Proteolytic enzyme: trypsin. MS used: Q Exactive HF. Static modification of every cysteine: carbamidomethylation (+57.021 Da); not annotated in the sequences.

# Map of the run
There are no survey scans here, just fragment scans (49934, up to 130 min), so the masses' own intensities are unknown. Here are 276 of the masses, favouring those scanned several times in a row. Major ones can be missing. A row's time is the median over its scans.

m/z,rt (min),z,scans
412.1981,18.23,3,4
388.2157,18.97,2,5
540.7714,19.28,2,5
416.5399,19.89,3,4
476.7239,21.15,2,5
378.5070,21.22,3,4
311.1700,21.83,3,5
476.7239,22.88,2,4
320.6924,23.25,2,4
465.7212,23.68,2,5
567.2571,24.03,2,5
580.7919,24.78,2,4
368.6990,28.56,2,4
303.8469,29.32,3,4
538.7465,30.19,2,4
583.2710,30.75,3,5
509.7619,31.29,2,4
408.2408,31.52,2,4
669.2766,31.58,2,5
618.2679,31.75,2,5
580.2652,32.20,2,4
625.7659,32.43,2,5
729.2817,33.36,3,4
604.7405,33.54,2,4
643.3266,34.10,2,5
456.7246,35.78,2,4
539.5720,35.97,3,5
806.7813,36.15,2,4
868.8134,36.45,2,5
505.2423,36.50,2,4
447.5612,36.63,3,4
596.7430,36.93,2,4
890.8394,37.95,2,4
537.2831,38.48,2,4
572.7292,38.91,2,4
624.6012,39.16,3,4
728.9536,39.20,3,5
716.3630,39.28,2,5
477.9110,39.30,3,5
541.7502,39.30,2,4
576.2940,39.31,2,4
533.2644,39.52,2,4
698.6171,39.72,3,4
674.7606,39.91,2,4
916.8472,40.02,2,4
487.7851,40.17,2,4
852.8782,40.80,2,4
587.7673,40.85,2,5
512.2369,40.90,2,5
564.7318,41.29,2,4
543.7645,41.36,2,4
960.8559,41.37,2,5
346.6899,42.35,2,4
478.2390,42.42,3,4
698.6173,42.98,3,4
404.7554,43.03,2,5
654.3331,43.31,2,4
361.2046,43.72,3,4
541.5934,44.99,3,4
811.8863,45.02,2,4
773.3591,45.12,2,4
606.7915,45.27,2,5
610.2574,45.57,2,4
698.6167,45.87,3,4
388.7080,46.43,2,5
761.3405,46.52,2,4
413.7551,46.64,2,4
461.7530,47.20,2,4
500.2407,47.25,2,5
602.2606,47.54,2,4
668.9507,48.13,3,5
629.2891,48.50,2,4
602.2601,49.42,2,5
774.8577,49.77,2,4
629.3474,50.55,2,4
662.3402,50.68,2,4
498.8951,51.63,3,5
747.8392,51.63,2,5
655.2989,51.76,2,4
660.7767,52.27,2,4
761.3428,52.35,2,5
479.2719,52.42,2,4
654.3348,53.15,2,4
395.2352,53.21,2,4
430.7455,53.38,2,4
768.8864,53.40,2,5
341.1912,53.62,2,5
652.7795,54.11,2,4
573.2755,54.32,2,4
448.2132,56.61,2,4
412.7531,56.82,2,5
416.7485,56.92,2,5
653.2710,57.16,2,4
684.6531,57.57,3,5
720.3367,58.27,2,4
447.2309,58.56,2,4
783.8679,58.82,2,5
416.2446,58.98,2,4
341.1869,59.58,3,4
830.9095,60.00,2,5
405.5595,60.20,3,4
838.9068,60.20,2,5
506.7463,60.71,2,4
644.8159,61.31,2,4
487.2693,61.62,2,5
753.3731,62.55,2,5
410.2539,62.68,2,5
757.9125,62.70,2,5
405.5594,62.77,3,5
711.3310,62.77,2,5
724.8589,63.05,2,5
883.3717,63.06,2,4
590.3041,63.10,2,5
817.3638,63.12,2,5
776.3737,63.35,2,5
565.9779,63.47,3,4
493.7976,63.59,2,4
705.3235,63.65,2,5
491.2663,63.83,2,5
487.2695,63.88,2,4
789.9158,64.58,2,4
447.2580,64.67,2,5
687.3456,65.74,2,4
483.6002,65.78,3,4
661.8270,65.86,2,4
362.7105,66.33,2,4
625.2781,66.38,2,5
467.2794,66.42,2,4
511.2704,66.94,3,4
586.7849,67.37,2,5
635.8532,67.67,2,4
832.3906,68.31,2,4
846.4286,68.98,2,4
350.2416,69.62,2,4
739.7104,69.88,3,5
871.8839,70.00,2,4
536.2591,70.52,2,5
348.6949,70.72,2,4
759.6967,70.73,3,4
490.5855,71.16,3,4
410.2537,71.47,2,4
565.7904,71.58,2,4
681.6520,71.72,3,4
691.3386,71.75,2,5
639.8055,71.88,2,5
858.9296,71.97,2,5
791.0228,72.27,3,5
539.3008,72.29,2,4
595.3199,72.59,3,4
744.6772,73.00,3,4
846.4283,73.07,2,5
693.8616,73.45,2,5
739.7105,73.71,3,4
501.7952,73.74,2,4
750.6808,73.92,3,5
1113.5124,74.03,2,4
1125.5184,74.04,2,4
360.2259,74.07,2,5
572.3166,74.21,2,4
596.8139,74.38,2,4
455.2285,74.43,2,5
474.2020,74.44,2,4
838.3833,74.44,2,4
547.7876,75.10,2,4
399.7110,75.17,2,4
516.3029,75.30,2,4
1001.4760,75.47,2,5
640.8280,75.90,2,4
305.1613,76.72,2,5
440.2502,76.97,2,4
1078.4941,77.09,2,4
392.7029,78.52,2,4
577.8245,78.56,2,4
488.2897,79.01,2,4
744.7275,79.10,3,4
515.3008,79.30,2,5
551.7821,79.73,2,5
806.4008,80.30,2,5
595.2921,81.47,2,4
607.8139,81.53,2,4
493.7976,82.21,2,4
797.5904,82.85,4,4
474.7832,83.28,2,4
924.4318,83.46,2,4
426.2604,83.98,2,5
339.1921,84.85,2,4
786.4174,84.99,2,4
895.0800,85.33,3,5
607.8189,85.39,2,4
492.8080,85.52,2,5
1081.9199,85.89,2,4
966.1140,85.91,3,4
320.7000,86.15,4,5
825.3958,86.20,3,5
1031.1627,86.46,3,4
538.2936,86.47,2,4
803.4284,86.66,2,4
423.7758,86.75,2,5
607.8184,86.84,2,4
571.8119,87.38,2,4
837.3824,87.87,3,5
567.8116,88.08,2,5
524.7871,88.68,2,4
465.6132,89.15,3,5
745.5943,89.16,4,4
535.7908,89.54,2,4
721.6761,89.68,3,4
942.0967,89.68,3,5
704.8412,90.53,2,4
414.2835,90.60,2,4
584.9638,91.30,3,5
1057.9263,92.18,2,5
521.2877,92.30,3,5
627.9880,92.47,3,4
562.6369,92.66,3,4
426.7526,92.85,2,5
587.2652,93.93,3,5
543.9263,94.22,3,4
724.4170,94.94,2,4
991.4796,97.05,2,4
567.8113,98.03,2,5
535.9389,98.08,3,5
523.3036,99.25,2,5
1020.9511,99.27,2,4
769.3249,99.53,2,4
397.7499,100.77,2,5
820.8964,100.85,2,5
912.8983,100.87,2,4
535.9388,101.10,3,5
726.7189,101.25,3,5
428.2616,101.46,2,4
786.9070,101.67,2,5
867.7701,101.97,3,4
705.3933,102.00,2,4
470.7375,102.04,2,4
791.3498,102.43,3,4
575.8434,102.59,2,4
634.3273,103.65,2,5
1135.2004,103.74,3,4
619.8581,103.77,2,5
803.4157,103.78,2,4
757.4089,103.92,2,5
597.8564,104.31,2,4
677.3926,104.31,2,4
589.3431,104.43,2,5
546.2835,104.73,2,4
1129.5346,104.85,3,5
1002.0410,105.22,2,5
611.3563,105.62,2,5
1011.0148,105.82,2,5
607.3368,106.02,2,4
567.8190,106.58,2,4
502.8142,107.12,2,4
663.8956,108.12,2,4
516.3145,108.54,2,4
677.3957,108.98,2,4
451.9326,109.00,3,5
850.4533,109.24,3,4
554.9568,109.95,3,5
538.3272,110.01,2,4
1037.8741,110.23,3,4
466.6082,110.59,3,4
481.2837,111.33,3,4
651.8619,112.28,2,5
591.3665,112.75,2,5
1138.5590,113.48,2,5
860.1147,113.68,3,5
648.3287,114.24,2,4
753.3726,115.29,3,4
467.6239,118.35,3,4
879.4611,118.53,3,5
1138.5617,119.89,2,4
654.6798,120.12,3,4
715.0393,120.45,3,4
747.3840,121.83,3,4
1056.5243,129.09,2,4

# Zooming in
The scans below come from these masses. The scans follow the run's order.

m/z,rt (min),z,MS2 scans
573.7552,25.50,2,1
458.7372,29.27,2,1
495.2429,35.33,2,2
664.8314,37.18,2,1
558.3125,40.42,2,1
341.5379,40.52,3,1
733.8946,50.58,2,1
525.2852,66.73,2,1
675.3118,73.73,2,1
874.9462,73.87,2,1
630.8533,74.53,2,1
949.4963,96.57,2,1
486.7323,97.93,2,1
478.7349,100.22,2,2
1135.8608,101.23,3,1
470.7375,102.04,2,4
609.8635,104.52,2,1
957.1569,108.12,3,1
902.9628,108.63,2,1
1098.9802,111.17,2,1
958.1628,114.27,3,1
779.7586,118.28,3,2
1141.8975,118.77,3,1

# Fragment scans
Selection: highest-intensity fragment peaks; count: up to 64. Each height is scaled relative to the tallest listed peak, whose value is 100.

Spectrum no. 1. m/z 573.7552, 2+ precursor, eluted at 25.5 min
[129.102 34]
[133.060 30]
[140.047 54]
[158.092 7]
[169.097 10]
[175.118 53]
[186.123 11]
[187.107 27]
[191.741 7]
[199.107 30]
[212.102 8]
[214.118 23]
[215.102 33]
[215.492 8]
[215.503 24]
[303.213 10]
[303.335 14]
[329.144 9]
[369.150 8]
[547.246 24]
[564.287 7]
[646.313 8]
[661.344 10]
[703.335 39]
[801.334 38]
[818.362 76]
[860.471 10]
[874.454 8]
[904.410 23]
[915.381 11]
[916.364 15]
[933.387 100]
Best match: not identified

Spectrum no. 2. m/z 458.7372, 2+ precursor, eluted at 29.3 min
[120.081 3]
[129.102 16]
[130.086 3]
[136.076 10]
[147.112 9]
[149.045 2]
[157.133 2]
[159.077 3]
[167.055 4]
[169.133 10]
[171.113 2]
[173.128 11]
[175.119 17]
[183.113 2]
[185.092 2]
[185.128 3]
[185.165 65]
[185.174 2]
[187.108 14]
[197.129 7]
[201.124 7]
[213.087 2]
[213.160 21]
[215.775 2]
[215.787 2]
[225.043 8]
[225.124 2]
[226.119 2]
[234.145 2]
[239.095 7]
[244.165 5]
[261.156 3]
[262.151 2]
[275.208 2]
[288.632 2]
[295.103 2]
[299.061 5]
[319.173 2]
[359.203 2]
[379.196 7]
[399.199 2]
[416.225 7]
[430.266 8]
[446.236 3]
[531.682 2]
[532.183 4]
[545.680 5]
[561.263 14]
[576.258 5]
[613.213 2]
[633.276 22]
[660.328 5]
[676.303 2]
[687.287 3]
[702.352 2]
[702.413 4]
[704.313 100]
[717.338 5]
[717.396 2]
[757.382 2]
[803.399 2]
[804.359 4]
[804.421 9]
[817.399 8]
Best match: VIAGCGPSR
Est. probability: 99%
Lower-ranked matches: none found
Assignments:
[120.081 3] n/a
[129.102 16] n/a
[130.086 3] n/a
[136.076 10] n/a
[147.112 9] n/a
[149.045 2] n/a
[157.133 2] internal IA-CO
[159.077 3] n/a
[167.055 4] n/a
[169.133 10] n/a
[171.113 2] n/a
[173.128 11] n/a
[175.119 17] y1
[183.113 2] n/a
[185.092 2] internal PS
[185.128 3] internal IA
[185.165 65] a2
[185.174 2] n/a
[187.108 14] n/a
[197.129 7] n/a
[201.124 7] n/a
[213.087 2] n/a
[213.160 21] b2
[215.775 2] n/a
[215.787 2] n/a
[225.043 8] n/a
[225.124 2] n/a
[226.119 2] n/a
[234.145 2] n/a
[239.095 7] n/a
[244.165 5] n/a
[261.156 3] n/a
[262.151 2] y2
[275.208 2] n/a
[288.632 2] y5^2
[295.103 2] n/a
[299.061 5] n/a
[319.173 2] n/a
[359.203 2] y3
[379.196 7] n/a
[399.199 2] y4-NH3
[416.225 7] y4
[430.266 8] n/a
[446.236 3] n/a
[531.682 2] n/a
[532.183 4] n/a
[545.680 5] n/a
[561.263 14] n/a
[576.258 5] y5
[613.213 2] n/a
[633.276 22] y6
[660.328 5] n/a
[676.303 2] n/a
[687.287 3] y7-NH3
[702.352 2] n/a
[702.413 4] n/a
[704.313 100] y7
[717.338 5] n/a
[717.396 2] n/a
[757.382 2] n/a
[803.399 2] n/a
[804.359 4] n/a
[804.421 9] n/a
[817.399 8] y8

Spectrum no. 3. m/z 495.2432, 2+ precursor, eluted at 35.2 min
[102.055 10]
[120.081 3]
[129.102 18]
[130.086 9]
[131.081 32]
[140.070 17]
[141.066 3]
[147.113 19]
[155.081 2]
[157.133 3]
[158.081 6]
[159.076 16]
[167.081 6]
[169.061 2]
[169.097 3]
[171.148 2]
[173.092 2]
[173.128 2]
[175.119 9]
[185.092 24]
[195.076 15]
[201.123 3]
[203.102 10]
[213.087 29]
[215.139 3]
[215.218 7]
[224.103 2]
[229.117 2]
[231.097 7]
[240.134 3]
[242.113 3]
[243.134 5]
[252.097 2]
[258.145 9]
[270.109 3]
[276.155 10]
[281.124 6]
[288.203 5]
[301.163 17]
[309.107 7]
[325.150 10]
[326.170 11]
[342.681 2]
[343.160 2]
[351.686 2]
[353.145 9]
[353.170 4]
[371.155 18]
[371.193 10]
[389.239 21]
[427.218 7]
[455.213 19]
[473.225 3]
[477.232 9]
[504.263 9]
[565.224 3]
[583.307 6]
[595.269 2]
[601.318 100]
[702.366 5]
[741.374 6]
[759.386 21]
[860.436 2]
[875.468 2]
Best match: ETGTPDLEK
Est. probability: 99%
Lower-ranked matches: none found
Assignments:
[102.055 10] a1
[120.081 3] n/a
[129.102 18] y1-H2O
[130.086 9] y1-NH3
[131.081 32] internal TG-CO
[140.070 17] n/a
[141.066 3] internal TG-H2O
[147.113 19] y1
[155.081 2] n/a
[157.133 3] n/a
[158.081 6] n/a
[159.076 16] internal TG
[167.081 6] n/a
[169.061 2] n/a
[169.097 3] n/a
[171.148 2] n/a
[173.092 2] n/a
[173.128 2] n/a
[175.119 9] n/a
[185.092 24] n/a
[195.076 15] n/a
[201.123 3] internal DL-CO
[203.102 10] a2
[213.087 29] b2-H2O
[215.139 3] internal LE-CO
[215.218 7] n/a
[224.103 2] n/a
[229.117 2] internal DL
[231.097 7] b2
[240.134 3] n/a
[242.113 3] n/a
[243.134 5] internal LE
[252.097 2] n/a
[258.145 9] y2-H2O
[270.109 3] b3-H2O
[276.155 10] y2
[281.124 6] n/a
[288.203 5] n/a
[301.163 17] y5^2
[309.107 7] n/a
[325.150 10] n/a
[326.170 11] internal PDL
[342.681 2] y6-H2O^2
[343.160 2] n/a
[351.686 2] y6^2
[353.145 9] n/a
[353.170 4] n/a
[371.155 18] b4-H2O
[371.193 10] y7-H2O^2
[389.239 21] y3
[427.218 7] internal TPDL
[455.213 19] internal PDLE
[473.225 3] n/a
[477.232 9] n/a
[504.263 9] y4
[565.224 3] n/a
[583.307 6] y5-H2O
[595.269 2] n/a
[601.318 100] y5
[702.366 5] y6
[741.374 6] y7-H2O
[759.386 21] y7
[860.436 2] y8
[875.468 2] n/a

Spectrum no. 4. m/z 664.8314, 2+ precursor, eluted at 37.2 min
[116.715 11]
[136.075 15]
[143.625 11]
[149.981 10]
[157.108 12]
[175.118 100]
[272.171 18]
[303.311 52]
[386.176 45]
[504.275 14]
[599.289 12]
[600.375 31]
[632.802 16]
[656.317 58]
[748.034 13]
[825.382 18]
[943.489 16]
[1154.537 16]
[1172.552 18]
Best match: RNDVNPEITDR
Est. probability: 99%
Lower-ranked matches: none found
Assignments:
[116.715 11] n/a
[136.075 15] n/a
[143.625 11] n/a
[149.981 10] n/a
[157.108 12] y1-H2O
[175.118 100] y1
[272.171 18] n/a
[303.311 52] n/a
[386.176 45] b3
[504.275 14] y4
[599.289 12] b5
[600.375 31] n/a
[632.802 16] n/a
[656.317 58] parent-NH3^2
[748.034 13] n/a
[825.382 18] b7
[943.489 16] y8
[1154.537 16] b10
[1172.552 18] y10

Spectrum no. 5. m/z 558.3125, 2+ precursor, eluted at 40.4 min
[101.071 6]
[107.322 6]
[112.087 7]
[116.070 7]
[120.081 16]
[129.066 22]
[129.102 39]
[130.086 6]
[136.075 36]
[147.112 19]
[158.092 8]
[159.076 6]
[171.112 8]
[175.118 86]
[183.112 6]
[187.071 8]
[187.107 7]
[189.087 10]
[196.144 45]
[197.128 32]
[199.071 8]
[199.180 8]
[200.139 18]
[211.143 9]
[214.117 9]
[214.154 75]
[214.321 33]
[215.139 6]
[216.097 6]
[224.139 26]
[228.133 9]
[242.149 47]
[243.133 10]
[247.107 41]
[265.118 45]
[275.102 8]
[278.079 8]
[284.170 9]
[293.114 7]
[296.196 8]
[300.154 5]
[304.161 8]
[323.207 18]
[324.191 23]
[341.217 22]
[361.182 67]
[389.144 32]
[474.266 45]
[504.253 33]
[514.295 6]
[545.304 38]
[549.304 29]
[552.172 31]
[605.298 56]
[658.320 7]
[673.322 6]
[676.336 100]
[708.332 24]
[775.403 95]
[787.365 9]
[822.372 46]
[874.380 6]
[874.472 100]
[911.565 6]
Best match: QIVVATGSNAR
Est. probability: 95%
Lower-ranked matches: none found
Assignments:
[101.071 6] a1
[107.322 6] n/a
[112.087 7] Imm-R-NH3
[116.070 7] n/a
[120.081 16] n/a
[129.066 22] n/a
[129.102 39] n/a
[130.086 6] n/a
[136.075 36] n/a
[147.112 19] n/a
[158.092 8] y1-NH3
[159.076 6] internal TG
[171.112 8] internal VA
[175.118 86] y1
[183.112 6] n/a
[187.071 8] n/a
[187.107 7] n/a
[189.087 10] n/a
[196.144 45] n/a
[197.128 32] n/a
[199.071 8] n/a
[199.180 8] n/a
[200.139 18] n/a
[211.143 9] n/a
[214.117 9] n/a
[214.154 75] a2
[214.321 33] n/a
[215.139 6] n/a
[216.097 6] n/a
[224.139 26] b2-H2O
[228.133 9] n/a
[242.149 47] b2
[243.133 10] n/a
[247.107 41] n/a
[265.118 45] n/a
[275.102 8] n/a
[278.079 8] n/a
[284.170 9] n/a
[293.114 7] n/a
[296.196 8] n/a
[300.154 5] n/a
[304.161 8] n/a
[323.207 18] b3-H2O
[324.191 23] b3-NH3
[341.217 22] b3
[361.182 67] n/a
[389.144 32] n/a
[474.266 45] n/a
[504.253 33] y5
[514.295 6] n/a
[545.304 38] n/a
[549.304 29] parent-H2O^2
[552.172 31] n/a
[605.298 56] y6
[658.320 7] y7-H2O
[673.322 6] n/a
[676.336 100] y7
[708.332 24] n/a
[775.403 95] y8
[787.365 9] n/a
[822.372 46] n/a
[874.380 6] n/a
[874.472 100] y9
[911.565 6] n/a

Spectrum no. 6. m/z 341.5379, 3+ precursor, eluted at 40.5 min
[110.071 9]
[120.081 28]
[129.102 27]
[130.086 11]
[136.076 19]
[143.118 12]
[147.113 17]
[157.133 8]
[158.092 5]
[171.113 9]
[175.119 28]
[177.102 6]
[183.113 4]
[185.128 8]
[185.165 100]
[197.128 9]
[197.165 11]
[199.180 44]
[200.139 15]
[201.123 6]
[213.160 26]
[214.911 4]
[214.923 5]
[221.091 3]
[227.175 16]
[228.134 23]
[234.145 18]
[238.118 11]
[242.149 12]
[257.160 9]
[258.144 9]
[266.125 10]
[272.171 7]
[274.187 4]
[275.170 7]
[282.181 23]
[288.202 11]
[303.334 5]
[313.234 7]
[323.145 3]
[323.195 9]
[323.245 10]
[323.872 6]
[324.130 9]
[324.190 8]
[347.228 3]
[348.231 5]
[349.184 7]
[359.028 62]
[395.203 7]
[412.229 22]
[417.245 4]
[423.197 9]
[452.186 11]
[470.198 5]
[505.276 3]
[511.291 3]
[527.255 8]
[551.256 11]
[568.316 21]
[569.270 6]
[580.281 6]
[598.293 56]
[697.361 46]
Best match: VLIVADHQK
Est. probability: 99%
Lower-ranked matches: none found
Assignments:
[110.071 9] Imm-H
[120.081 28] n/a
[129.102 27] y1-H2O
[130.086 11] y1-NH3
[136.076 19] n/a
[143.118 12] n/a
[147.113 17] y1
[157.133 8] n/a
[158.092 5] n/a
[171.113 9] n/a
[175.119 28] n/a
[177.102 6] n/a
[183.113 4] n/a
[185.128 8] n/a
[185.165 100] a2
[197.128 9] n/a
[197.165 11] n/a
[199.180 44] n/a
[200.139 15] n/a
[201.123 6] n/a
[213.160 26] b2
[214.911 4] n/a
[214.923 5] n/a
[221.091 3] n/a
[227.175 16] n/a
[228.134 23] n/a
[234.145 18] n/a
[238.118 11] n/a
[242.149 12] n/a
[257.160 9] y2-H2O
[258.144 9] y2-NH3
[266.125 10] n/a
[272.171 7] n/a
[274.187 4] n/a
[275.170 7] y2
[282.181 23] n/a
[288.202 11] n/a
[303.334 5] n/a
[313.234 7] n/a
[323.145 3] n/a
[323.195 9] n/a
[323.245 10] n/a
[323.872 6] n/a
[324.130 9] internal ADH
[324.190 8] n/a
[347.228 3] n/a
[348.231 5] n/a
[349.184 7] y6^2
[359.028 62] n/a
[395.203 7] y3-NH3
[412.229 22] y3
[417.245 4] n/a
[423.197 9] internal VADH
[452.186 11] internal ADHQ
[470.198 5] n/a
[505.276 3] n/a
[511.291 3] n/a
[527.255 8] y4
[551.256 11] n/a
[568.316 21] n/a
[569.270 6] n/a
[580.281 6] y5-H2O
[598.293 56] y5
[697.361 46] y6

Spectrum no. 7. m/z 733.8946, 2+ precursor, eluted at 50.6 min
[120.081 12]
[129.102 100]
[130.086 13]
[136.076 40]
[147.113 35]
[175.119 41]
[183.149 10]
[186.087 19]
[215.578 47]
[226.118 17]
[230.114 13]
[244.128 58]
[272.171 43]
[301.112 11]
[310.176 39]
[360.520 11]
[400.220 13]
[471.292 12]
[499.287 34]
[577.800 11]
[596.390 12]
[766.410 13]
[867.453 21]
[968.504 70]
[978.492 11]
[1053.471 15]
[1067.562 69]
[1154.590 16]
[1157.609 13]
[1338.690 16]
Best match: KDGVVTTASGLQYK
Est. probability: 99%
Lower-ranked matches: none found
Assignments:
[120.081 12] n/a
[129.102 100] y1-H2O
[130.086 13] y1-NH3
[136.076 40] Imm-Y
[147.113 35] y1
[175.119 41] n/a
[183.149 10] n/a
[186.087 19] n/a
[215.578 47] n/a
[226.118 17] b2-H2O
[230.114 13] n/a
[244.128 58] b2
[272.171 43] n/a
[301.112 11] n/a
[310.176 39] y2
[360.520 11] n/a
[400.220 13] b4
[471.292 12] a5
[499.287 34] b5
[577.800 11] n/a
[596.390 12] n/a
[766.410 13] y7
[867.453 21] y8
[968.504 70] y9
[978.492 11] n/a
[1053.471 15] n/a
[1067.562 69] y10
[1154.590 16] n/a
[1157.609 13] b12
[1338.690 16] y13

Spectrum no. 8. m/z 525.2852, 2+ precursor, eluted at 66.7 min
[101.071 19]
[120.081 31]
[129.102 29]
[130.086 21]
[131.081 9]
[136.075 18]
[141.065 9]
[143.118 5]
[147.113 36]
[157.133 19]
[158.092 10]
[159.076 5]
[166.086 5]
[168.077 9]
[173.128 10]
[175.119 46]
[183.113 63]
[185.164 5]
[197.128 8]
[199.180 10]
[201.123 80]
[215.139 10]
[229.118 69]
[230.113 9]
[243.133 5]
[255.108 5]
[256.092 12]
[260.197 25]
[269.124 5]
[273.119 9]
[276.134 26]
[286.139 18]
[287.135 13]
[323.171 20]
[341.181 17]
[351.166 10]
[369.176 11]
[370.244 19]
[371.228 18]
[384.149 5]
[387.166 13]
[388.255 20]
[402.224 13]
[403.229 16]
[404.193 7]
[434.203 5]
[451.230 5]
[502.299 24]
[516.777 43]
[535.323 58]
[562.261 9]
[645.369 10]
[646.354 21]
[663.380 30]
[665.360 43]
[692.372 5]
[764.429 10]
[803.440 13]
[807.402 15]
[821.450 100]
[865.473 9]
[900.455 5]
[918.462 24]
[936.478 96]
Best match: LDGTQFQLK
Est. probability: 99%
Lower-ranked matches: none found
Assignments:
[101.071 19] Imm-Q
[120.081 31] Imm-F
[129.102 29] y1-H2O
[130.086 21] y1-NH3
[131.081 9] internal GT-CO
[136.075 18] n/a
[141.065 9] internal GT-H2O
[143.118 5] n/a
[147.113 36] y1
[157.133 19] n/a
[158.092 10] n/a
[159.076 5] internal GT
[166.086 5] n/a
[168.077 9] n/a
[173.128 10] n/a
[175.119 46] n/a
[183.113 63] n/a
[185.164 5] n/a
[197.128 8] n/a
[199.180 10] n/a
[201.123 80] a2
[215.139 10] n/a
[229.118 69] b2
[230.113 9] internal TQ
[243.133 5] n/a
[255.108 5] n/a
[256.092 12] n/a
[260.197 25] y2
[269.124 5] internal GTQ-H2O
[273.119 9] n/a
[276.134 26] internal QF
[286.139 18] b3
[287.135 13] internal GTQ
[323.171 20] n/a
[341.181 17] n/a
[351.166 10] n/a
[369.176 11] b4-H2O
[370.244 19] y3-H2O
[371.228 18] y3-NH3
[384.149 5] n/a
[387.166 13] n/a
[388.255 20] y3
[402.224 13] y7-H2O^2
[403.229 16] n/a
[404.193 7] internal QFQ
[434.203 5] internal GTQF
[451.230 5] n/a
[502.299 24] n/a
[516.777 43] n/a
[535.323 58] y4
[562.261 9] n/a
[645.369 10] n/a
[646.354 21] y5-NH3
[663.380 30] y5
[665.360 43] n/a
[692.372 5] n/a
[764.429 10] y6
[803.440 13] y7-H2O
[807.402 15] n/a
[821.450 100] y7
[865.473 9] n/a
[900.455 5] n/a
[918.462 24] y8-H2O
[936.478 96] y8
Likely co-fragmented peptide: QGSIYVLDR (2+, m/z 525.78): y1 175.119, b3 273.119, y3 403.229, y4 502.299, y5 665.360, y7 865.473

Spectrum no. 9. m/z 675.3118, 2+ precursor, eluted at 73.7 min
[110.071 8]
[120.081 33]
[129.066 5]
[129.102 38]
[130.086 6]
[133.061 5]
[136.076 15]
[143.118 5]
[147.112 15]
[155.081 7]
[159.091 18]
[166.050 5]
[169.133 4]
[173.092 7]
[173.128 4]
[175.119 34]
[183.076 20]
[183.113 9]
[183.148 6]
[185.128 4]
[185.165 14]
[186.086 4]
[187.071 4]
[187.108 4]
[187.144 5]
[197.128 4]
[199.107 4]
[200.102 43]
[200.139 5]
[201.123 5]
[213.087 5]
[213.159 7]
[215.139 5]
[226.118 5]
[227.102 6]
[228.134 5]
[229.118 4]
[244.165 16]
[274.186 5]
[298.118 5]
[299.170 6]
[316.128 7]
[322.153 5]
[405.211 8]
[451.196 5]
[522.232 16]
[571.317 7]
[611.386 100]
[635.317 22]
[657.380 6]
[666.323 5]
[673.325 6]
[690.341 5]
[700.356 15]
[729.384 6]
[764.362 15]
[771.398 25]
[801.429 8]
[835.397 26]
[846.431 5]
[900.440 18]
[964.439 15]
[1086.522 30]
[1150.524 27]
Best match: AQWEAELAEM(ox)R
Est. probability: 99%
Lower-ranked matches: none found
Assignments:
[110.071 8] n/a
[120.081 33] n/a
[129.066 5] n/a
[129.102 38] n/a
[130.086 6] n/a
[133.061 5] n/a
[136.076 15] n/a
[143.118 5] n/a
[147.112 15] n/a
[155.081 7] n/a
[159.091 18] Imm-W
[166.050 5] n/a
[169.133 4] n/a
[173.092 7] n/a
[173.128 4] n/a
[175.119 34] y1
[183.076 20] b2-NH3
[183.113 9] n/a
[183.148 6] n/a
[185.128 4] n/a
[185.165 14] n/a
[186.086 4] n/a
[187.071 4] n/a
[187.108 4] n/a
[187.144 5] n/a
[197.128 4] n/a
[199.107 4] n/a
[200.102 43] b2
[200.139 5] n/a
[201.123 5] n/a
[213.087 5] n/a
[213.159 7] n/a
[215.139 5] n/a
[226.118 5] n/a
[227.102 6] n/a
[228.134 5] n/a
[229.118 4] n/a
[244.165 16] n/a
[274.186 5] n/a
[298.118 5] n/a
[299.170 6] n/a
[316.128 7] n/a
[322.153 5] y2
[405.211 8] n/a
[451.196 5] y3
[522.232 16] y4
[571.317 7] y5-CH4SO
[611.386 100] n/a
[635.317 22] y5
[657.380 6] n/a
[666.323 5] n/a
[673.325 6] n/a
[690.341 5] n/a
[700.356 15] n/a
[729.384 6] n/a
[764.362 15] y6
[771.398 25] y7-CH4SO
[801.429 8] n/a
[835.397 26] y7
[846.431 5] n/a
[900.440 18] y8-CH4SO
[964.439 15] y8
[1086.522 30] y9-CH4SO
[1150.524 27] y9

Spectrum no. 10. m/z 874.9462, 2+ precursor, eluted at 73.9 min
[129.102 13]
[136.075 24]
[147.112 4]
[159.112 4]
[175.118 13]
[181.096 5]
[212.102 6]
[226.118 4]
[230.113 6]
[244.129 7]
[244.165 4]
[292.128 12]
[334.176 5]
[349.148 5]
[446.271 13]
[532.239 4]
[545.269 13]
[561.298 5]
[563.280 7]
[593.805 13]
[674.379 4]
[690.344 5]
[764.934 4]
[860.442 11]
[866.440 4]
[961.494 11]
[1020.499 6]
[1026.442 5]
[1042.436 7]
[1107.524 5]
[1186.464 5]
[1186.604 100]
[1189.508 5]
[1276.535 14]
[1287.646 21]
Best match: LGYQTPQTGELDVATR
Est. probability: 99%
Lower-ranked matches: none found
Assignments:
[129.102 13] n/a
[136.075 24] Imm-Y
[147.112 4] n/a
[159.112 4] n/a
[175.118 13] y1
[181.096 5] n/a
[212.102 6] internal QT-H2O
[226.118 4] internal PQ
[230.113 6] internal QT
[244.129 7] n/a
[244.165 4] n/a
[292.128 12] internal YQ
[334.176 5] b3
[349.148 5] internal GYQ
[446.271 13] y4
[532.239 4] n/a
[545.269 13] b5-H2O
[561.298 5] y5
[563.280 7] b5
[593.805 13] y11^2
[674.379 4] y6
[690.344 5] n/a
[764.934 4] n/a
[860.442 11] y8
[866.440 4] n/a
[961.494 11] y9
[1020.499 6] n/a
[1026.442 5] n/a
[1042.436 7] n/a
[1107.524 5] n/a
[1186.464 5] n/a
[1186.604 100] y11
[1189.508 5] n/a
[1276.535 14] n/a
[1287.646 21] y12

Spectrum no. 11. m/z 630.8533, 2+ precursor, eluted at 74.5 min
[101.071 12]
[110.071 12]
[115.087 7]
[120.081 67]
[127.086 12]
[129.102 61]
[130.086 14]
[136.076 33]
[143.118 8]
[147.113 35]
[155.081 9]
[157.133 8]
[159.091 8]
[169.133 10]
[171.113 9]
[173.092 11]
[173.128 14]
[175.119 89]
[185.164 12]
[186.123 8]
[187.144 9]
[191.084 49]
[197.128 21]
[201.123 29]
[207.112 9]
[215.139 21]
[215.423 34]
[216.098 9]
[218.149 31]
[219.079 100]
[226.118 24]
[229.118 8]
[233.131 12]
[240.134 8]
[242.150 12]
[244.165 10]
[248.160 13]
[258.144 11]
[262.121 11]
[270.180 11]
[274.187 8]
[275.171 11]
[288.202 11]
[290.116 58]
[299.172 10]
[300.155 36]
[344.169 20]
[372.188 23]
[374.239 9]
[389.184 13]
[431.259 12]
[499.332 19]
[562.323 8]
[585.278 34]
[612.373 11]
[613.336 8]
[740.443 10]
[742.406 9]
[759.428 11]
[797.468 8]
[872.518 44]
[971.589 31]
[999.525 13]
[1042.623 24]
Best match: M(ox)AAVLQSLGVQK
Est. probability: 99%
Lower-ranked matches: none found
Assignments:
[101.071 12] Imm-Q
[110.071 12] n/a
[115.087 7] n/a
[120.081 67] n/a
[127.086 12] n/a
[129.102 61] y1-H2O
[130.086 14] y1-NH3
[136.076 33] n/a
[143.118 8] n/a
[147.113 35] y1
[155.081 9] b2-CH4SO
[157.133 8] n/a
[159.091 8] n/a
[169.133 10] n/a
[171.113 9] n/a
[173.092 11] n/a
[173.128 14] n/a
[175.119 89] n/a
[185.164 12] n/a
[186.123 8] n/a
[187.144 9] n/a
[191.084 49] a2
[197.128 21] n/a
[201.123 29] n/a
[207.112 9] n/a
[215.139 21] n/a
[215.423 34] n/a
[216.098 9] n/a
[218.149 31] n/a
[219.079 100] b2
[226.118 24] b3-CH4SO
[229.118 8] n/a
[233.131 12] n/a
[240.134 8] n/a
[242.150 12] internal AAV
[244.165 10] n/a
[248.160 13] n/a
[258.144 11] y2-NH3
[262.121 11] a3
[270.180 11] internal LGV
[274.187 8] n/a
[275.171 11] y2
[288.202 11] n/a
[290.116 58] b3
[299.172 10] n/a
[300.155 36] n/a
[344.169 20] n/a
[372.188 23] n/a
[374.239 9] y3
[389.184 13] b4
[431.259 12] y4
[499.332 19] n/a
[562.323 8] n/a
[585.278 34] n/a
[612.373 11] n/a
[613.336 8] n/a
[740.443 10] n/a
[742.406 9] y7-NH3
[759.428 11] y7
[797.468 8] n/a
[872.518 44] y8
[971.589 31] y9
[999.525 13] n/a
[1042.623 24] y10

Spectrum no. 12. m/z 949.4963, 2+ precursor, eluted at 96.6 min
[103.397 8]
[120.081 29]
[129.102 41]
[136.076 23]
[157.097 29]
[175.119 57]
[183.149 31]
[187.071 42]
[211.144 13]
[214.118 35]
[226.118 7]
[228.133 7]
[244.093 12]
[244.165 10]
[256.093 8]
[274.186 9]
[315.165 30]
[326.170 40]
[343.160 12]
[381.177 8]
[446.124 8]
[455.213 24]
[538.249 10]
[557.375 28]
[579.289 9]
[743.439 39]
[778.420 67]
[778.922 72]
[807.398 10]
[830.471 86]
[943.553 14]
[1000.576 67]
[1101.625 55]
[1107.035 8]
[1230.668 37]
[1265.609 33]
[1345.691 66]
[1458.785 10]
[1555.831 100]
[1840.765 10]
Best match: GVGEPLN(deam)ETGISGEGLIVR
Est. probability: 99%
Lower-ranked matches: none found
Assignments:
[103.397 8] n/a
[120.081 29] n/a
[129.102 41] a2
[136.076 23] n/a
[157.097 29] b2
[175.119 57] y1
[183.149 31] internal PL-CO
[187.071 42] internal GE
[211.144 13] internal PL
[214.118 35] b3
[226.118 7] n/a
[228.133 7] n/a
[244.093 12] internal GEG
[244.165 10] n/a
[256.093 8] n/a
[274.186 9] y2
[315.165 30] a4
[326.170 40] internal PLN(deam)
[343.160 12] b4
[381.177 8] n/a
[446.124 8] n/a
[455.213 24] internal EPLN(deam)
[538.249 10] n/a
[557.375 28] y5
[579.289 9] n/a
[743.439 39] y7
[778.420 67] y15^2
[778.922 72] y15^2+i
[807.398 10] n/a
[830.471 86] y8
[943.553 14] y9
[1000.576 67] y10
[1101.625 55] y11
[1107.035 8] n/a
[1230.668 37] y12
[1265.609 33] n/a
[1345.691 66] y13
[1458.785 10] y14
[1555.831 100] y15
[1840.765 10] n/a

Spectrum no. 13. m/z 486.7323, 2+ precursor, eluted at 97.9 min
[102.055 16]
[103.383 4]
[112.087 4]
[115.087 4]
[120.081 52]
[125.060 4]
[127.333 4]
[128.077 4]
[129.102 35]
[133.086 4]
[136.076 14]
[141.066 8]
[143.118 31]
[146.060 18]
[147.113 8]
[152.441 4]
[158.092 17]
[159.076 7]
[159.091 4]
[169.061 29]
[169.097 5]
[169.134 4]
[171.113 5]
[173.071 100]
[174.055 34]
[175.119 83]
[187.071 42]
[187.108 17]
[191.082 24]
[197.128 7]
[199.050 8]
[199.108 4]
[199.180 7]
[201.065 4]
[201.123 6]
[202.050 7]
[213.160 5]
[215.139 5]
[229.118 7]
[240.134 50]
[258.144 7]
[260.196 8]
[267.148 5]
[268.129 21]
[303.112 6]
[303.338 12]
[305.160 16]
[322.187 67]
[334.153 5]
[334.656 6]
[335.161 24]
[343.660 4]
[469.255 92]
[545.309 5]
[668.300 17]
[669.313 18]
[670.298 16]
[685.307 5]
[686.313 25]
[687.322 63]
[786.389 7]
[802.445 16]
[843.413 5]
Best match: EGVW(diox)FFR
Est. probability: 90%
Lower-ranked matches: none found
Assignments:
[102.055 16] a1
[103.383 4] n/a
[112.087 4] Imm-R-NH3
[115.087 4] n/a
[120.081 52] Imm-F
[125.060 4] n/a
[127.333 4] n/a
[128.077 4] n/a
[129.102 35] n/a
[133.086 4] n/a
[136.076 14] n/a
[141.066 8] n/a
[143.118 31] n/a
[146.060 18] n/a
[147.113 8] n/a
[152.441 4] n/a
[158.092 17] y1-NH3
[159.076 7] a2
[159.091 4] Imm-W
[169.061 29] b2-H2O
[169.097 5] n/a
[169.134 4] n/a
[171.113 5] n/a
[173.071 100] n/a
[174.055 34] n/a
[175.119 83] y1
[187.071 42] b2
[187.108 17] n/a
[191.082 24] n/a
[197.128 7] n/a
[199.050 8] n/a
[199.108 4] n/a
[199.180 7] n/a
[201.065 4] n/a
[201.123 6] n/a
[202.050 7] n/a
[213.160 5] n/a
[215.139 5] n/a
[229.118 7] n/a
[240.134 50] n/a
[258.144 7] a3
[260.196 8] n/a
[267.148 5] n/a
[268.129 21] b3-H2O
[303.112 6] n/a
[303.338 12] n/a
[305.160 16] y2-NH3
[322.187 67] y2
[334.153 5] n/a
[334.656 6] n/a
[335.161 24] n/a
[343.660 4] n/a
[469.255 92] y3
[545.309 5] n/a
[668.300 17] n/a
[669.313 18] y4-H2O
[670.298 16] y4-NH3
[685.307 5] n/a
[686.313 25] n/a
[687.322 63] y4
[786.389 7] y5
[802.445 16] n/a
[843.413 5] y6

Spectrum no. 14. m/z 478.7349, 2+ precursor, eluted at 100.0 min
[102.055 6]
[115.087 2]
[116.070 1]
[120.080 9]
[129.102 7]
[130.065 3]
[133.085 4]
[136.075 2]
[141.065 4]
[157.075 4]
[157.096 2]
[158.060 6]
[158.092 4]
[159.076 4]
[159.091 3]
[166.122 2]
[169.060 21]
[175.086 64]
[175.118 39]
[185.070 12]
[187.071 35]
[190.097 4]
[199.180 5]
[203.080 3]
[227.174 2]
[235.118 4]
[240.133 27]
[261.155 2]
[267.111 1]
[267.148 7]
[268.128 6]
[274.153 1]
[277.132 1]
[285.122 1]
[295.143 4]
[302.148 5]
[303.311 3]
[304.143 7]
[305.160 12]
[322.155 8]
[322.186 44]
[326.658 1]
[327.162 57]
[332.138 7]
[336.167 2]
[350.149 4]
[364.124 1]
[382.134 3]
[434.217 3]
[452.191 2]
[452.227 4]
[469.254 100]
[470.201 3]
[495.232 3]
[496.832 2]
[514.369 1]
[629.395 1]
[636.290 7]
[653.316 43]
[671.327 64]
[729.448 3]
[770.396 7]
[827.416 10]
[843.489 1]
Compared with scan 13, this peptide measures about 15.99 Da lighter. Recurring here: that scan's b2, y1, y2 and y3. Shifted by that mass: that scan's y4 to 671.327, y5 to 770.396, y6 to 827.416.
Best match: EGVW(ox)FFR
Est. probability: 90%
Lower-ranked matches: none found
Assignments:
[102.055 6] a1
[115.087 2] n/a
[116.070 1] n/a
[120.080 9] Imm-F
[129.102 7] internal GV-CO
[130.065 3] n/a
[133.085 4] n/a
[136.075 2] n/a
[141.065 4] n/a
[157.075 4] n/a
[157.096 2] internal GV
[158.060 6] n/a
[158.092 4] y1-NH3
[159.076 4] a2
[159.091 3] Imm-W
[166.122 2] n/a
[169.060 21] b2-H2O
[175.086 64] n/a
[175.118 39] y1
[185.070 12] n/a
[187.071 35] b2
[190.097 4] n/a
[199.180 5] n/a
[203.080 3] n/a
[227.174 2] n/a
[235.118 4] n/a
[240.133 27] n/a
[261.155 2] n/a
[267.111 1] n/a
[267.148 7] internal FF-CO
[268.128 6] b3-H2O
[274.153 1] internal VW(ox)-CO
[277.132 1] n/a
[285.122 1] n/a
[295.143 4] internal FF
[302.148 5] internal VW(ox)
[303.311 3] n/a
[304.143 7] n/a
[305.160 12] y2-NH3
[322.155 8] internal W(ox)F-CO
[322.186 44] y2
[326.658 1] n/a
[327.162 57] n/a
[332.138 7] n/a
[336.167 2] y4^2
[350.149 4] internal W(ox)F
[364.124 1] n/a
[382.134 3] n/a
[434.217 3] n/a
[452.191 2] n/a
[452.227 4] y3-NH3
[469.254 100] y3
[470.201 3] b4-H2O
[495.232 3] n/a
[496.832 2] n/a
[514.369 1] n/a
[629.395 1] n/a
[636.290 7] n/a
[653.316 43] y4-H2O
[671.327 64] y4
[729.448 3] n/a
[770.396 7] y5
[827.416 10] y6
[843.489 1] n/a

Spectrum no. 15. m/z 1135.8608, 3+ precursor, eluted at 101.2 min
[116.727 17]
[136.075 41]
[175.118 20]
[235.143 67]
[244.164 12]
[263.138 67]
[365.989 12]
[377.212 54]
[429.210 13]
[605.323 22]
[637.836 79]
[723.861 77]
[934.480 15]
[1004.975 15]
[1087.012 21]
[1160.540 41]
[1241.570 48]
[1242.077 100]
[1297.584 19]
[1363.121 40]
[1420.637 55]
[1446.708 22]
Best match: unassigned

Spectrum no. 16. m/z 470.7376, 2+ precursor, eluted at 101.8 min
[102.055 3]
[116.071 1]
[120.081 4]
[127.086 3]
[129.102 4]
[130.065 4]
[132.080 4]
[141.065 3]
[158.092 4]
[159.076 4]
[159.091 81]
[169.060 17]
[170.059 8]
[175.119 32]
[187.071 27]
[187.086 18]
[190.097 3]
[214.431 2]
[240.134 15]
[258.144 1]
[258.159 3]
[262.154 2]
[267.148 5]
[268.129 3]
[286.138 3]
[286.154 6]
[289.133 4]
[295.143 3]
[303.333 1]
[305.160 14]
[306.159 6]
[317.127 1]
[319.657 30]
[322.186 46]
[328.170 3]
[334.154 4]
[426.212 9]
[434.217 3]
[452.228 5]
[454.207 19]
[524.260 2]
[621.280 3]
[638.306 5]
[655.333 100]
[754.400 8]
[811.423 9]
Relative to scan 14, this peptide measures about 15.99 Da lighter. The peaks in common include scan 14's b2, y1 and y2. Shifted by that mass, divided by the ion's charge: scan 14's y4 to 655.333, y4^2 to 328.170, y5 to 754.400, y6 to 811.423.
Best match: EGVWFFR
Est. probability: 98%
Lower-ranked matches: none found
Assignments:
[102.055 3] a1
[116.071 1] n/a
[120.081 4] Imm-F
[127.086 3] n/a
[129.102 4] n/a
[130.065 4] n/a
[132.080 4] n/a
[141.065 3] n/a
[158.092 4] y1-NH3
[159.076 4] a2
[159.091 81] Imm-W
[169.060 17] b2-H2O
[170.059 8] n/a
[175.119 32] y1
[187.071 27] b2
[187.086 18] n/a
[190.097 3] n/a
[214.431 2] n/a
[240.134 15] n/a
[258.144 1] a3
[258.159 3] internal VW-CO
[262.154 2] n/a
[267.148 5] internal FF-CO
[268.129 3] b3-H2O
[286.138 3] b3
[286.154 6] internal VW
[289.133 4] n/a
[295.143 3] internal FF
[303.333 1] n/a
[305.160 14] y2-NH3
[306.159 6] internal WF-CO
[317.127 1] n/a
[319.657 30] y4-NH3^2
[322.186 46] y2
[328.170 3] y4^2
[334.154 4] internal WF
[426.212 9] n/a
[434.217 3] n/a
[452.228 5] y3-NH3
[454.207 19] b4-H2O
[524.260 2] n/a
[621.280 3] n/a
[638.306 5] y4-NH3
[655.333 100] y4
[754.400 8] y5
[811.423 9] y6

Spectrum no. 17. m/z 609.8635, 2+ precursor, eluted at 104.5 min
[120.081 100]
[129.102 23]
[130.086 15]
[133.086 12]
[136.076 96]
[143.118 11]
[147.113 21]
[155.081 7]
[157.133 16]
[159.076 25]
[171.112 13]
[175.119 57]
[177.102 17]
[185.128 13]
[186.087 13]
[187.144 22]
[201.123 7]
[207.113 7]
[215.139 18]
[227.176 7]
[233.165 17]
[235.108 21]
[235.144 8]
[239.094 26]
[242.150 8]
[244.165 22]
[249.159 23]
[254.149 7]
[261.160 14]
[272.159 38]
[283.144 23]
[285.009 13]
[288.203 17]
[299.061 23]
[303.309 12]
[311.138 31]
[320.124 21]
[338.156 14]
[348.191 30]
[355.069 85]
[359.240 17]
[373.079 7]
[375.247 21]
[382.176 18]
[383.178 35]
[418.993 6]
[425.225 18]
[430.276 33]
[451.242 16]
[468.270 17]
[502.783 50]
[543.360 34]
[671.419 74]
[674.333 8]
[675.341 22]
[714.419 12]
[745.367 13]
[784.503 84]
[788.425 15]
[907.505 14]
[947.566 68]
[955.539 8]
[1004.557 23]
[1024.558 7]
Best match: TGLYLQLAALR
Est. probability: 99%
Lower-ranked matches: none found
Assignments:
[120.081 100] n/a
[129.102 23] n/a
[130.086 15] n/a
[133.086 12] n/a
[136.076 96] Imm-Y
[143.118 11] n/a
[147.113 21] n/a
[155.081 7] n/a
[157.133 16] n/a
[159.076 25] b2
[171.112 13] n/a
[175.119 57] y1
[177.102 17] n/a
[185.128 13] n/a
[186.087 13] n/a
[187.144 22] n/a
[201.123 7] n/a
[207.113 7] n/a
[215.139 18] n/a
[227.176 7] n/a
[233.165 17] n/a
[235.108 21] n/a
[235.144 8] n/a
[239.094 26] n/a
[242.150 8] n/a
[244.165 22] a3
[249.159 23] n/a
[254.149 7] b3-H2O
[261.160 14] n/a
[272.159 38] b3
[283.144 23] n/a
[285.009 13] n/a
[288.203 17] y2
[299.061 23] n/a
[303.309 12] n/a
[311.138 31] n/a
[320.124 21] n/a
[338.156 14] n/a
[348.191 30] n/a
[355.069 85] n/a
[359.240 17] y3
[373.079 7] n/a
[375.247 21] n/a
[382.176 18] n/a
[383.178 35] n/a
[418.993 6] n/a
[425.225 18] n/a
[430.276 33] y4
[451.242 16] n/a
[468.270 17] n/a
[502.783 50] n/a
[543.360 34] y5
[671.419 74] y6
[674.333 8] n/a
[675.341 22] n/a
[714.419 12] n/a
[745.367 13] n/a
[784.503 84] y7
[788.425 15] n/a
[907.505 14] n/a
[947.566 68] y8
[955.539 8] n/a
[1004.557 23] n/a
[1024.558 7] n/a

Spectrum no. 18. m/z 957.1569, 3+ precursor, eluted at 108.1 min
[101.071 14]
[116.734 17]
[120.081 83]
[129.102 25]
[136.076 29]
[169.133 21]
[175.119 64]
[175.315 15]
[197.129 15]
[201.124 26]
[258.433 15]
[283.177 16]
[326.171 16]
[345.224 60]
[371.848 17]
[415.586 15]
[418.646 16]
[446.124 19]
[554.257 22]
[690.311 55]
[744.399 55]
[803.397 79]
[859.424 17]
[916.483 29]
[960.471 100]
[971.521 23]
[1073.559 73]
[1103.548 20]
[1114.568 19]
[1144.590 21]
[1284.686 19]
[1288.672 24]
Best match: M(ox)KDDAIIILDPVNQDVITDGLNN(deam)GIR
Est. probability: 90%
Lower-ranked matches: none found
Assignments:
[101.071 14] Imm-Q
[116.734 17] n/a
[120.081 83] n/a
[129.102 25] n/a
[136.076 29] n/a
[169.133 21] internal PV-CO
[175.119 64] y1
[175.315 15] n/a
[197.129 15] internal PV
[201.124 26] n/a
[258.433 15] n/a
[283.177 16] n/a
[326.171 16] internal LDP
[345.224 60] y3
[371.848 17] n/a
[415.586 15] n/a
[418.646 16] n/a
[446.124 19] n/a
[554.257 22] internal PVNQD
[690.311 55] b6
[744.399 55] y7
[803.397 79] b7
[859.424 17] y8
[916.483 29] b8
[960.471 100] y9
[971.521 23] n/a
[1073.559 73] y10
[1103.548 20] n/a
[1114.568 19] n/a
[1144.590 21] b10
[1284.686 19] n/a
[1288.672 24] y24-H2O^2

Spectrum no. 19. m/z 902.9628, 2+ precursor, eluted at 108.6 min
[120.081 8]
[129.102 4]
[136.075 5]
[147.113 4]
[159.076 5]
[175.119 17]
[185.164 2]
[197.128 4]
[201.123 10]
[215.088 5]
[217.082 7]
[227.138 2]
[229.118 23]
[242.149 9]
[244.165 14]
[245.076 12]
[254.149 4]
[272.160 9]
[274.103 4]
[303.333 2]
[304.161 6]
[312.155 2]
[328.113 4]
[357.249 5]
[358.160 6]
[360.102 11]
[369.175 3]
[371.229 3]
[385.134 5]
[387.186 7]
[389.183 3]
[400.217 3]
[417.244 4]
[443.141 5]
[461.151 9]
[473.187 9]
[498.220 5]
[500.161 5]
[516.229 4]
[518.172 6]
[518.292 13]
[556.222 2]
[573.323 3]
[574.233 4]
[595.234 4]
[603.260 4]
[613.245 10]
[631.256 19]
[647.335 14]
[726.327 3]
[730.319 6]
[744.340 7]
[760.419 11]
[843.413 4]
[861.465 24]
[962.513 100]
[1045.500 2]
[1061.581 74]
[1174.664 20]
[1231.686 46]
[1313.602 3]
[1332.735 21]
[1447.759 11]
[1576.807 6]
Best match: IDQ(deam)DTGLVTTLETLER
Est. probability: 99%
Lower-ranked matches: none found
Assignments:
[120.081 8] n/a
[129.102 4] n/a
[136.075 5] n/a
[147.113 4] n/a
[159.076 5] internal TG
[175.119 17] y1
[185.164 2] n/a
[197.128 4] n/a
[201.123 10] a2
[215.088 5] n/a
[217.082 7] internal DT
[227.138 2] n/a
[229.118 23] b2
[242.149 9] n/a
[244.165 14] n/a
[245.076 12] internal DQ(deam)
[254.149 4] internal TGL-H2O
[272.160 9] internal TGL
[274.103 4] internal DTG
[303.333 2] n/a
[304.161 6] y2
[312.155 2] n/a
[328.113 4] n/a
[357.249 5] n/a
[358.160 6] b3
[360.102 11] internal DQ(deam)D
[369.175 3] n/a
[371.229 3] internal TGLV
[385.134 5] n/a
[387.186 7] internal DTGL
[389.183 3] n/a
[400.217 3] y3-NH3
[417.244 4] y3
[443.141 5] n/a
[461.151 9] internal DQ(deam)DT
[473.187 9] b4
[498.220 5] n/a
[500.161 5] n/a
[516.229 4] n/a
[518.172 6] n/a
[518.292 13] y4
[556.222 2] b5-H2O
[573.323 3] n/a
[574.233 4] b5
[595.234 4] n/a
[603.260 4] a6
[613.245 10] b6-H2O
[631.256 19] b6
[647.335 14] y5
[726.327 3] b7-H2O
[730.319 6] n/a
[744.340 7] b7
[760.419 11] y6
[843.413 4] b8
[861.465 24] y7
[962.513 100] y8
[1045.500 2] b10
[1061.581 74] y9
[1174.664 20] y10
[1231.686 46] y11
[1313.602 3] n/a
[1332.735 21] y12
[1447.759 11] y13
[1576.807 6] y14

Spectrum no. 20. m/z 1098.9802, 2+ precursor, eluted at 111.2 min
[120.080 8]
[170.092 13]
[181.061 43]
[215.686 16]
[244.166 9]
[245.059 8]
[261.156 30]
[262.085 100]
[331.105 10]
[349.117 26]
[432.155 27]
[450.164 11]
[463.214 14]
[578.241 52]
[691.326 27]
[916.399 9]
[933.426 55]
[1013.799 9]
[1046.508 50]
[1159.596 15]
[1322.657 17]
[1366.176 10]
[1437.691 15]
Best match: no confident match

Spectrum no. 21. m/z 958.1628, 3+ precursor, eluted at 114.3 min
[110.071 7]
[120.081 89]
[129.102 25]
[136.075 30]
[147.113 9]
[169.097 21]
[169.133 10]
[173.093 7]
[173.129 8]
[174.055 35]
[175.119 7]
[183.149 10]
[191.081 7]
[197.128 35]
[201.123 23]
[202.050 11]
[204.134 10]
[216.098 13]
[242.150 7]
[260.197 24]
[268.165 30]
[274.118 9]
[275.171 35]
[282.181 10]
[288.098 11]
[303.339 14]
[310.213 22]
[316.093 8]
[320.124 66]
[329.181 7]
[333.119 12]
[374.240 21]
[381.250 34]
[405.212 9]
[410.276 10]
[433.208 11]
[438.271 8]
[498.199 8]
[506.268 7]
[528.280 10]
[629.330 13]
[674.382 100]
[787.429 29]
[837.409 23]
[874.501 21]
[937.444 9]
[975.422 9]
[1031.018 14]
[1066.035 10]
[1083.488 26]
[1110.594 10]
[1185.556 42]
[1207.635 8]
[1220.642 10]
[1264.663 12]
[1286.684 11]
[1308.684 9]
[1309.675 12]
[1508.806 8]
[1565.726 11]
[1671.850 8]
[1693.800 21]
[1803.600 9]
Best match: GDFIPVIAPIGVGAN(deam)GESYNINADLVAGK
Est. probability: 80%
Lower-ranked matches: another sequence or form (20%)
Assignments:
[110.071 7] n/a
[120.081 89] Imm-F
[129.102 25] y1-H2O
[136.075 30] Imm-Y
[147.113 9] y1
[169.097 21] n/a
[169.133 10] n/a
[173.093 7] n/a
[173.129 8] n/a
[174.055 35] n/a
[175.119 7] n/a
[183.149 10] n/a
[191.081 7] n/a
[197.128 35] n/a
[201.123 23] n/a
[202.050 11] n/a
[204.134 10] y2
[216.098 13] n/a
[242.150 7] n/a
[260.197 24] n/a
[268.165 30] internal PIG
[274.118 9] n/a
[275.171 35] y3
[282.181 10] internal IAP
[288.098 11] n/a
[303.339 14] n/a
[310.213 22] internal IPV
[316.093 8] n/a
[320.124 66] b3
[329.181 7] n/a
[333.119 12] n/a
[374.240 21] y4
[381.250 34] internal PVIA
[405.212 9] a4
[410.276 10] n/a
[433.208 11] b4
[438.271 8] n/a
[498.199 8] n/a
[506.268 7] n/a
[528.280 10] n/a
[629.330 13] b6
[674.382 100] n/a
[787.429 29] y8
[837.409 23] n/a
[874.501 21] n/a
[937.444 9] n/a
[975.422 9] n/a
[1031.018 14] n/a
[1066.035 10] y22^2
[1083.488 26] n/a
[1110.594 10] n/a
[1185.556 42] n/a
[1207.635 8] n/a
[1220.642 10] y25^2
[1264.663 12] y12
[1286.684 11] n/a
[1308.684 9] n/a
[1309.675 12] n/a
[1508.806 8] n/a
[1565.726 11] n/a
[1671.850 8] n/a
[1693.800 21] y17
[1803.600 9] n/a

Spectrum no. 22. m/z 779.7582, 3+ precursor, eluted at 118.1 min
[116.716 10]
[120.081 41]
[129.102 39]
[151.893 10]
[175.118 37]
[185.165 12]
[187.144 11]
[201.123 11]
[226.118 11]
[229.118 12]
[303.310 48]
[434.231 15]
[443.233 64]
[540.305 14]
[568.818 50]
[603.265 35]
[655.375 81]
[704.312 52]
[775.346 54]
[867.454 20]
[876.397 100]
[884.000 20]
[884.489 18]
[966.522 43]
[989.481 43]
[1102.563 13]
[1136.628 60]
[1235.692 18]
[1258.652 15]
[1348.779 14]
Best match: AVDKPDGLAVLGVLLTATCPGNR
Est. probability: 50%
Lower-ranked matches: AVDKPDGLAVLGVLITATCPGNR (50%)
The I/L forms fit the peaks equally well.
Assignments (first sequence):
[116.716 10] n/a
[120.081 41] n/a
[129.102 39] n/a
[151.893 10] n/a
[175.118 37] y1
[185.165 12] n/a
[187.144 11] n/a
[201.123 11] n/a
[226.118 11] n/a
[229.118 12] n/a
[303.310 48] n/a
[434.231 15] b9^2
[443.233 64] y4
[540.305 14] b11^2
[568.818 50] b12^2
[603.265 35] y5
[655.375 81] n/a
[704.312 52] y6
[775.346 54] y7
[867.454 20] b9
[876.397 100] y8
[884.000 20] n/a
[884.489 18] n/a
[966.522 43] b10
[989.481 43] y9
[1102.563 13] y10
[1136.628 60] b12
[1235.692 18] b13
[1258.652 15] y12
[1348.779 14] b14

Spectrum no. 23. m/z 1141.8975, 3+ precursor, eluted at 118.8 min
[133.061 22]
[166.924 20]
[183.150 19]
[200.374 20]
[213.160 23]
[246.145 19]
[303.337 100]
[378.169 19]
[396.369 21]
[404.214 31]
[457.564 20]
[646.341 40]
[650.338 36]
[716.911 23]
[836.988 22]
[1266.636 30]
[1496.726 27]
Best match: FGVSAAAASAGPAVAAVAAEEQTEFNVM(ox)LLEAGEK selected as M+1
Est. probability: 60%
Lower-ranked matches: another sequence or form (40%)
Assignments:
[133.061 22] n/a
[166.924 20] n/a
[183.150 19] n/a
[200.374 20] n/a
[213.160 23] n/a
[246.145 19] n/a
[303.337 100] n/a
[378.169 19] n/a
[396.369 21] n/a
[404.214 31] y4
[457.564 20] n/a
[646.341 40] y6
[650.338 36] n/a
[716.911 23] n/a
[836.988 22] n/a
[1266.636 30] y11
[1496.726 27] y13

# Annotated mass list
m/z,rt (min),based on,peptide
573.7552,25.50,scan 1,unlabelled
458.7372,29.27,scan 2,VIAGCGPSR
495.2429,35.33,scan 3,ETGTPDLEK
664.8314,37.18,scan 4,RNDVNPEITDR
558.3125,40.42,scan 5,QIVVATGSNAR
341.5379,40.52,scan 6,VLIVADHQK
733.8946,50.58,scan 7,KDGVVTTASGLQYK
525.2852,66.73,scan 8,LDGTQFQLK
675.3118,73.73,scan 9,AQWEAELAEM(ox)R
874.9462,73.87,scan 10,LGYQTPQTGELDVATR
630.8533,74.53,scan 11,M(ox)AAVLQSLGVQK
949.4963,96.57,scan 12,GVGEPLN(deam)ETGISGEGLIVR
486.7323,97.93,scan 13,EGVW(diox)FFR
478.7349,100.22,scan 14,EGVW(ox)FFR
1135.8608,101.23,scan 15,unlabelled
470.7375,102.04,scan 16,EGVWFFR
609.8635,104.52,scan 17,TGLYLQLAALR
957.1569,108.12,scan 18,M(ox)KDDAIIILDPVNQDVITDGLNN(deam)GIR
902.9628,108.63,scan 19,IDQ(deam)DTGLVTTLETLER
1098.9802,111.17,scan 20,unlabelled
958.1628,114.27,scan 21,GDFIPVIAPIGVGAN(deam)GESYNINADLVAGK (uncertain)
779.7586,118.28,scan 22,AVDKPDGLAVLGVLLTATCPGNR (I or L uncertain)
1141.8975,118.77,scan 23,FGVSAAAASAGPAVAAVAAEEQTEFNVM(ox)LLEAGEK selected as M+1 (uncertain)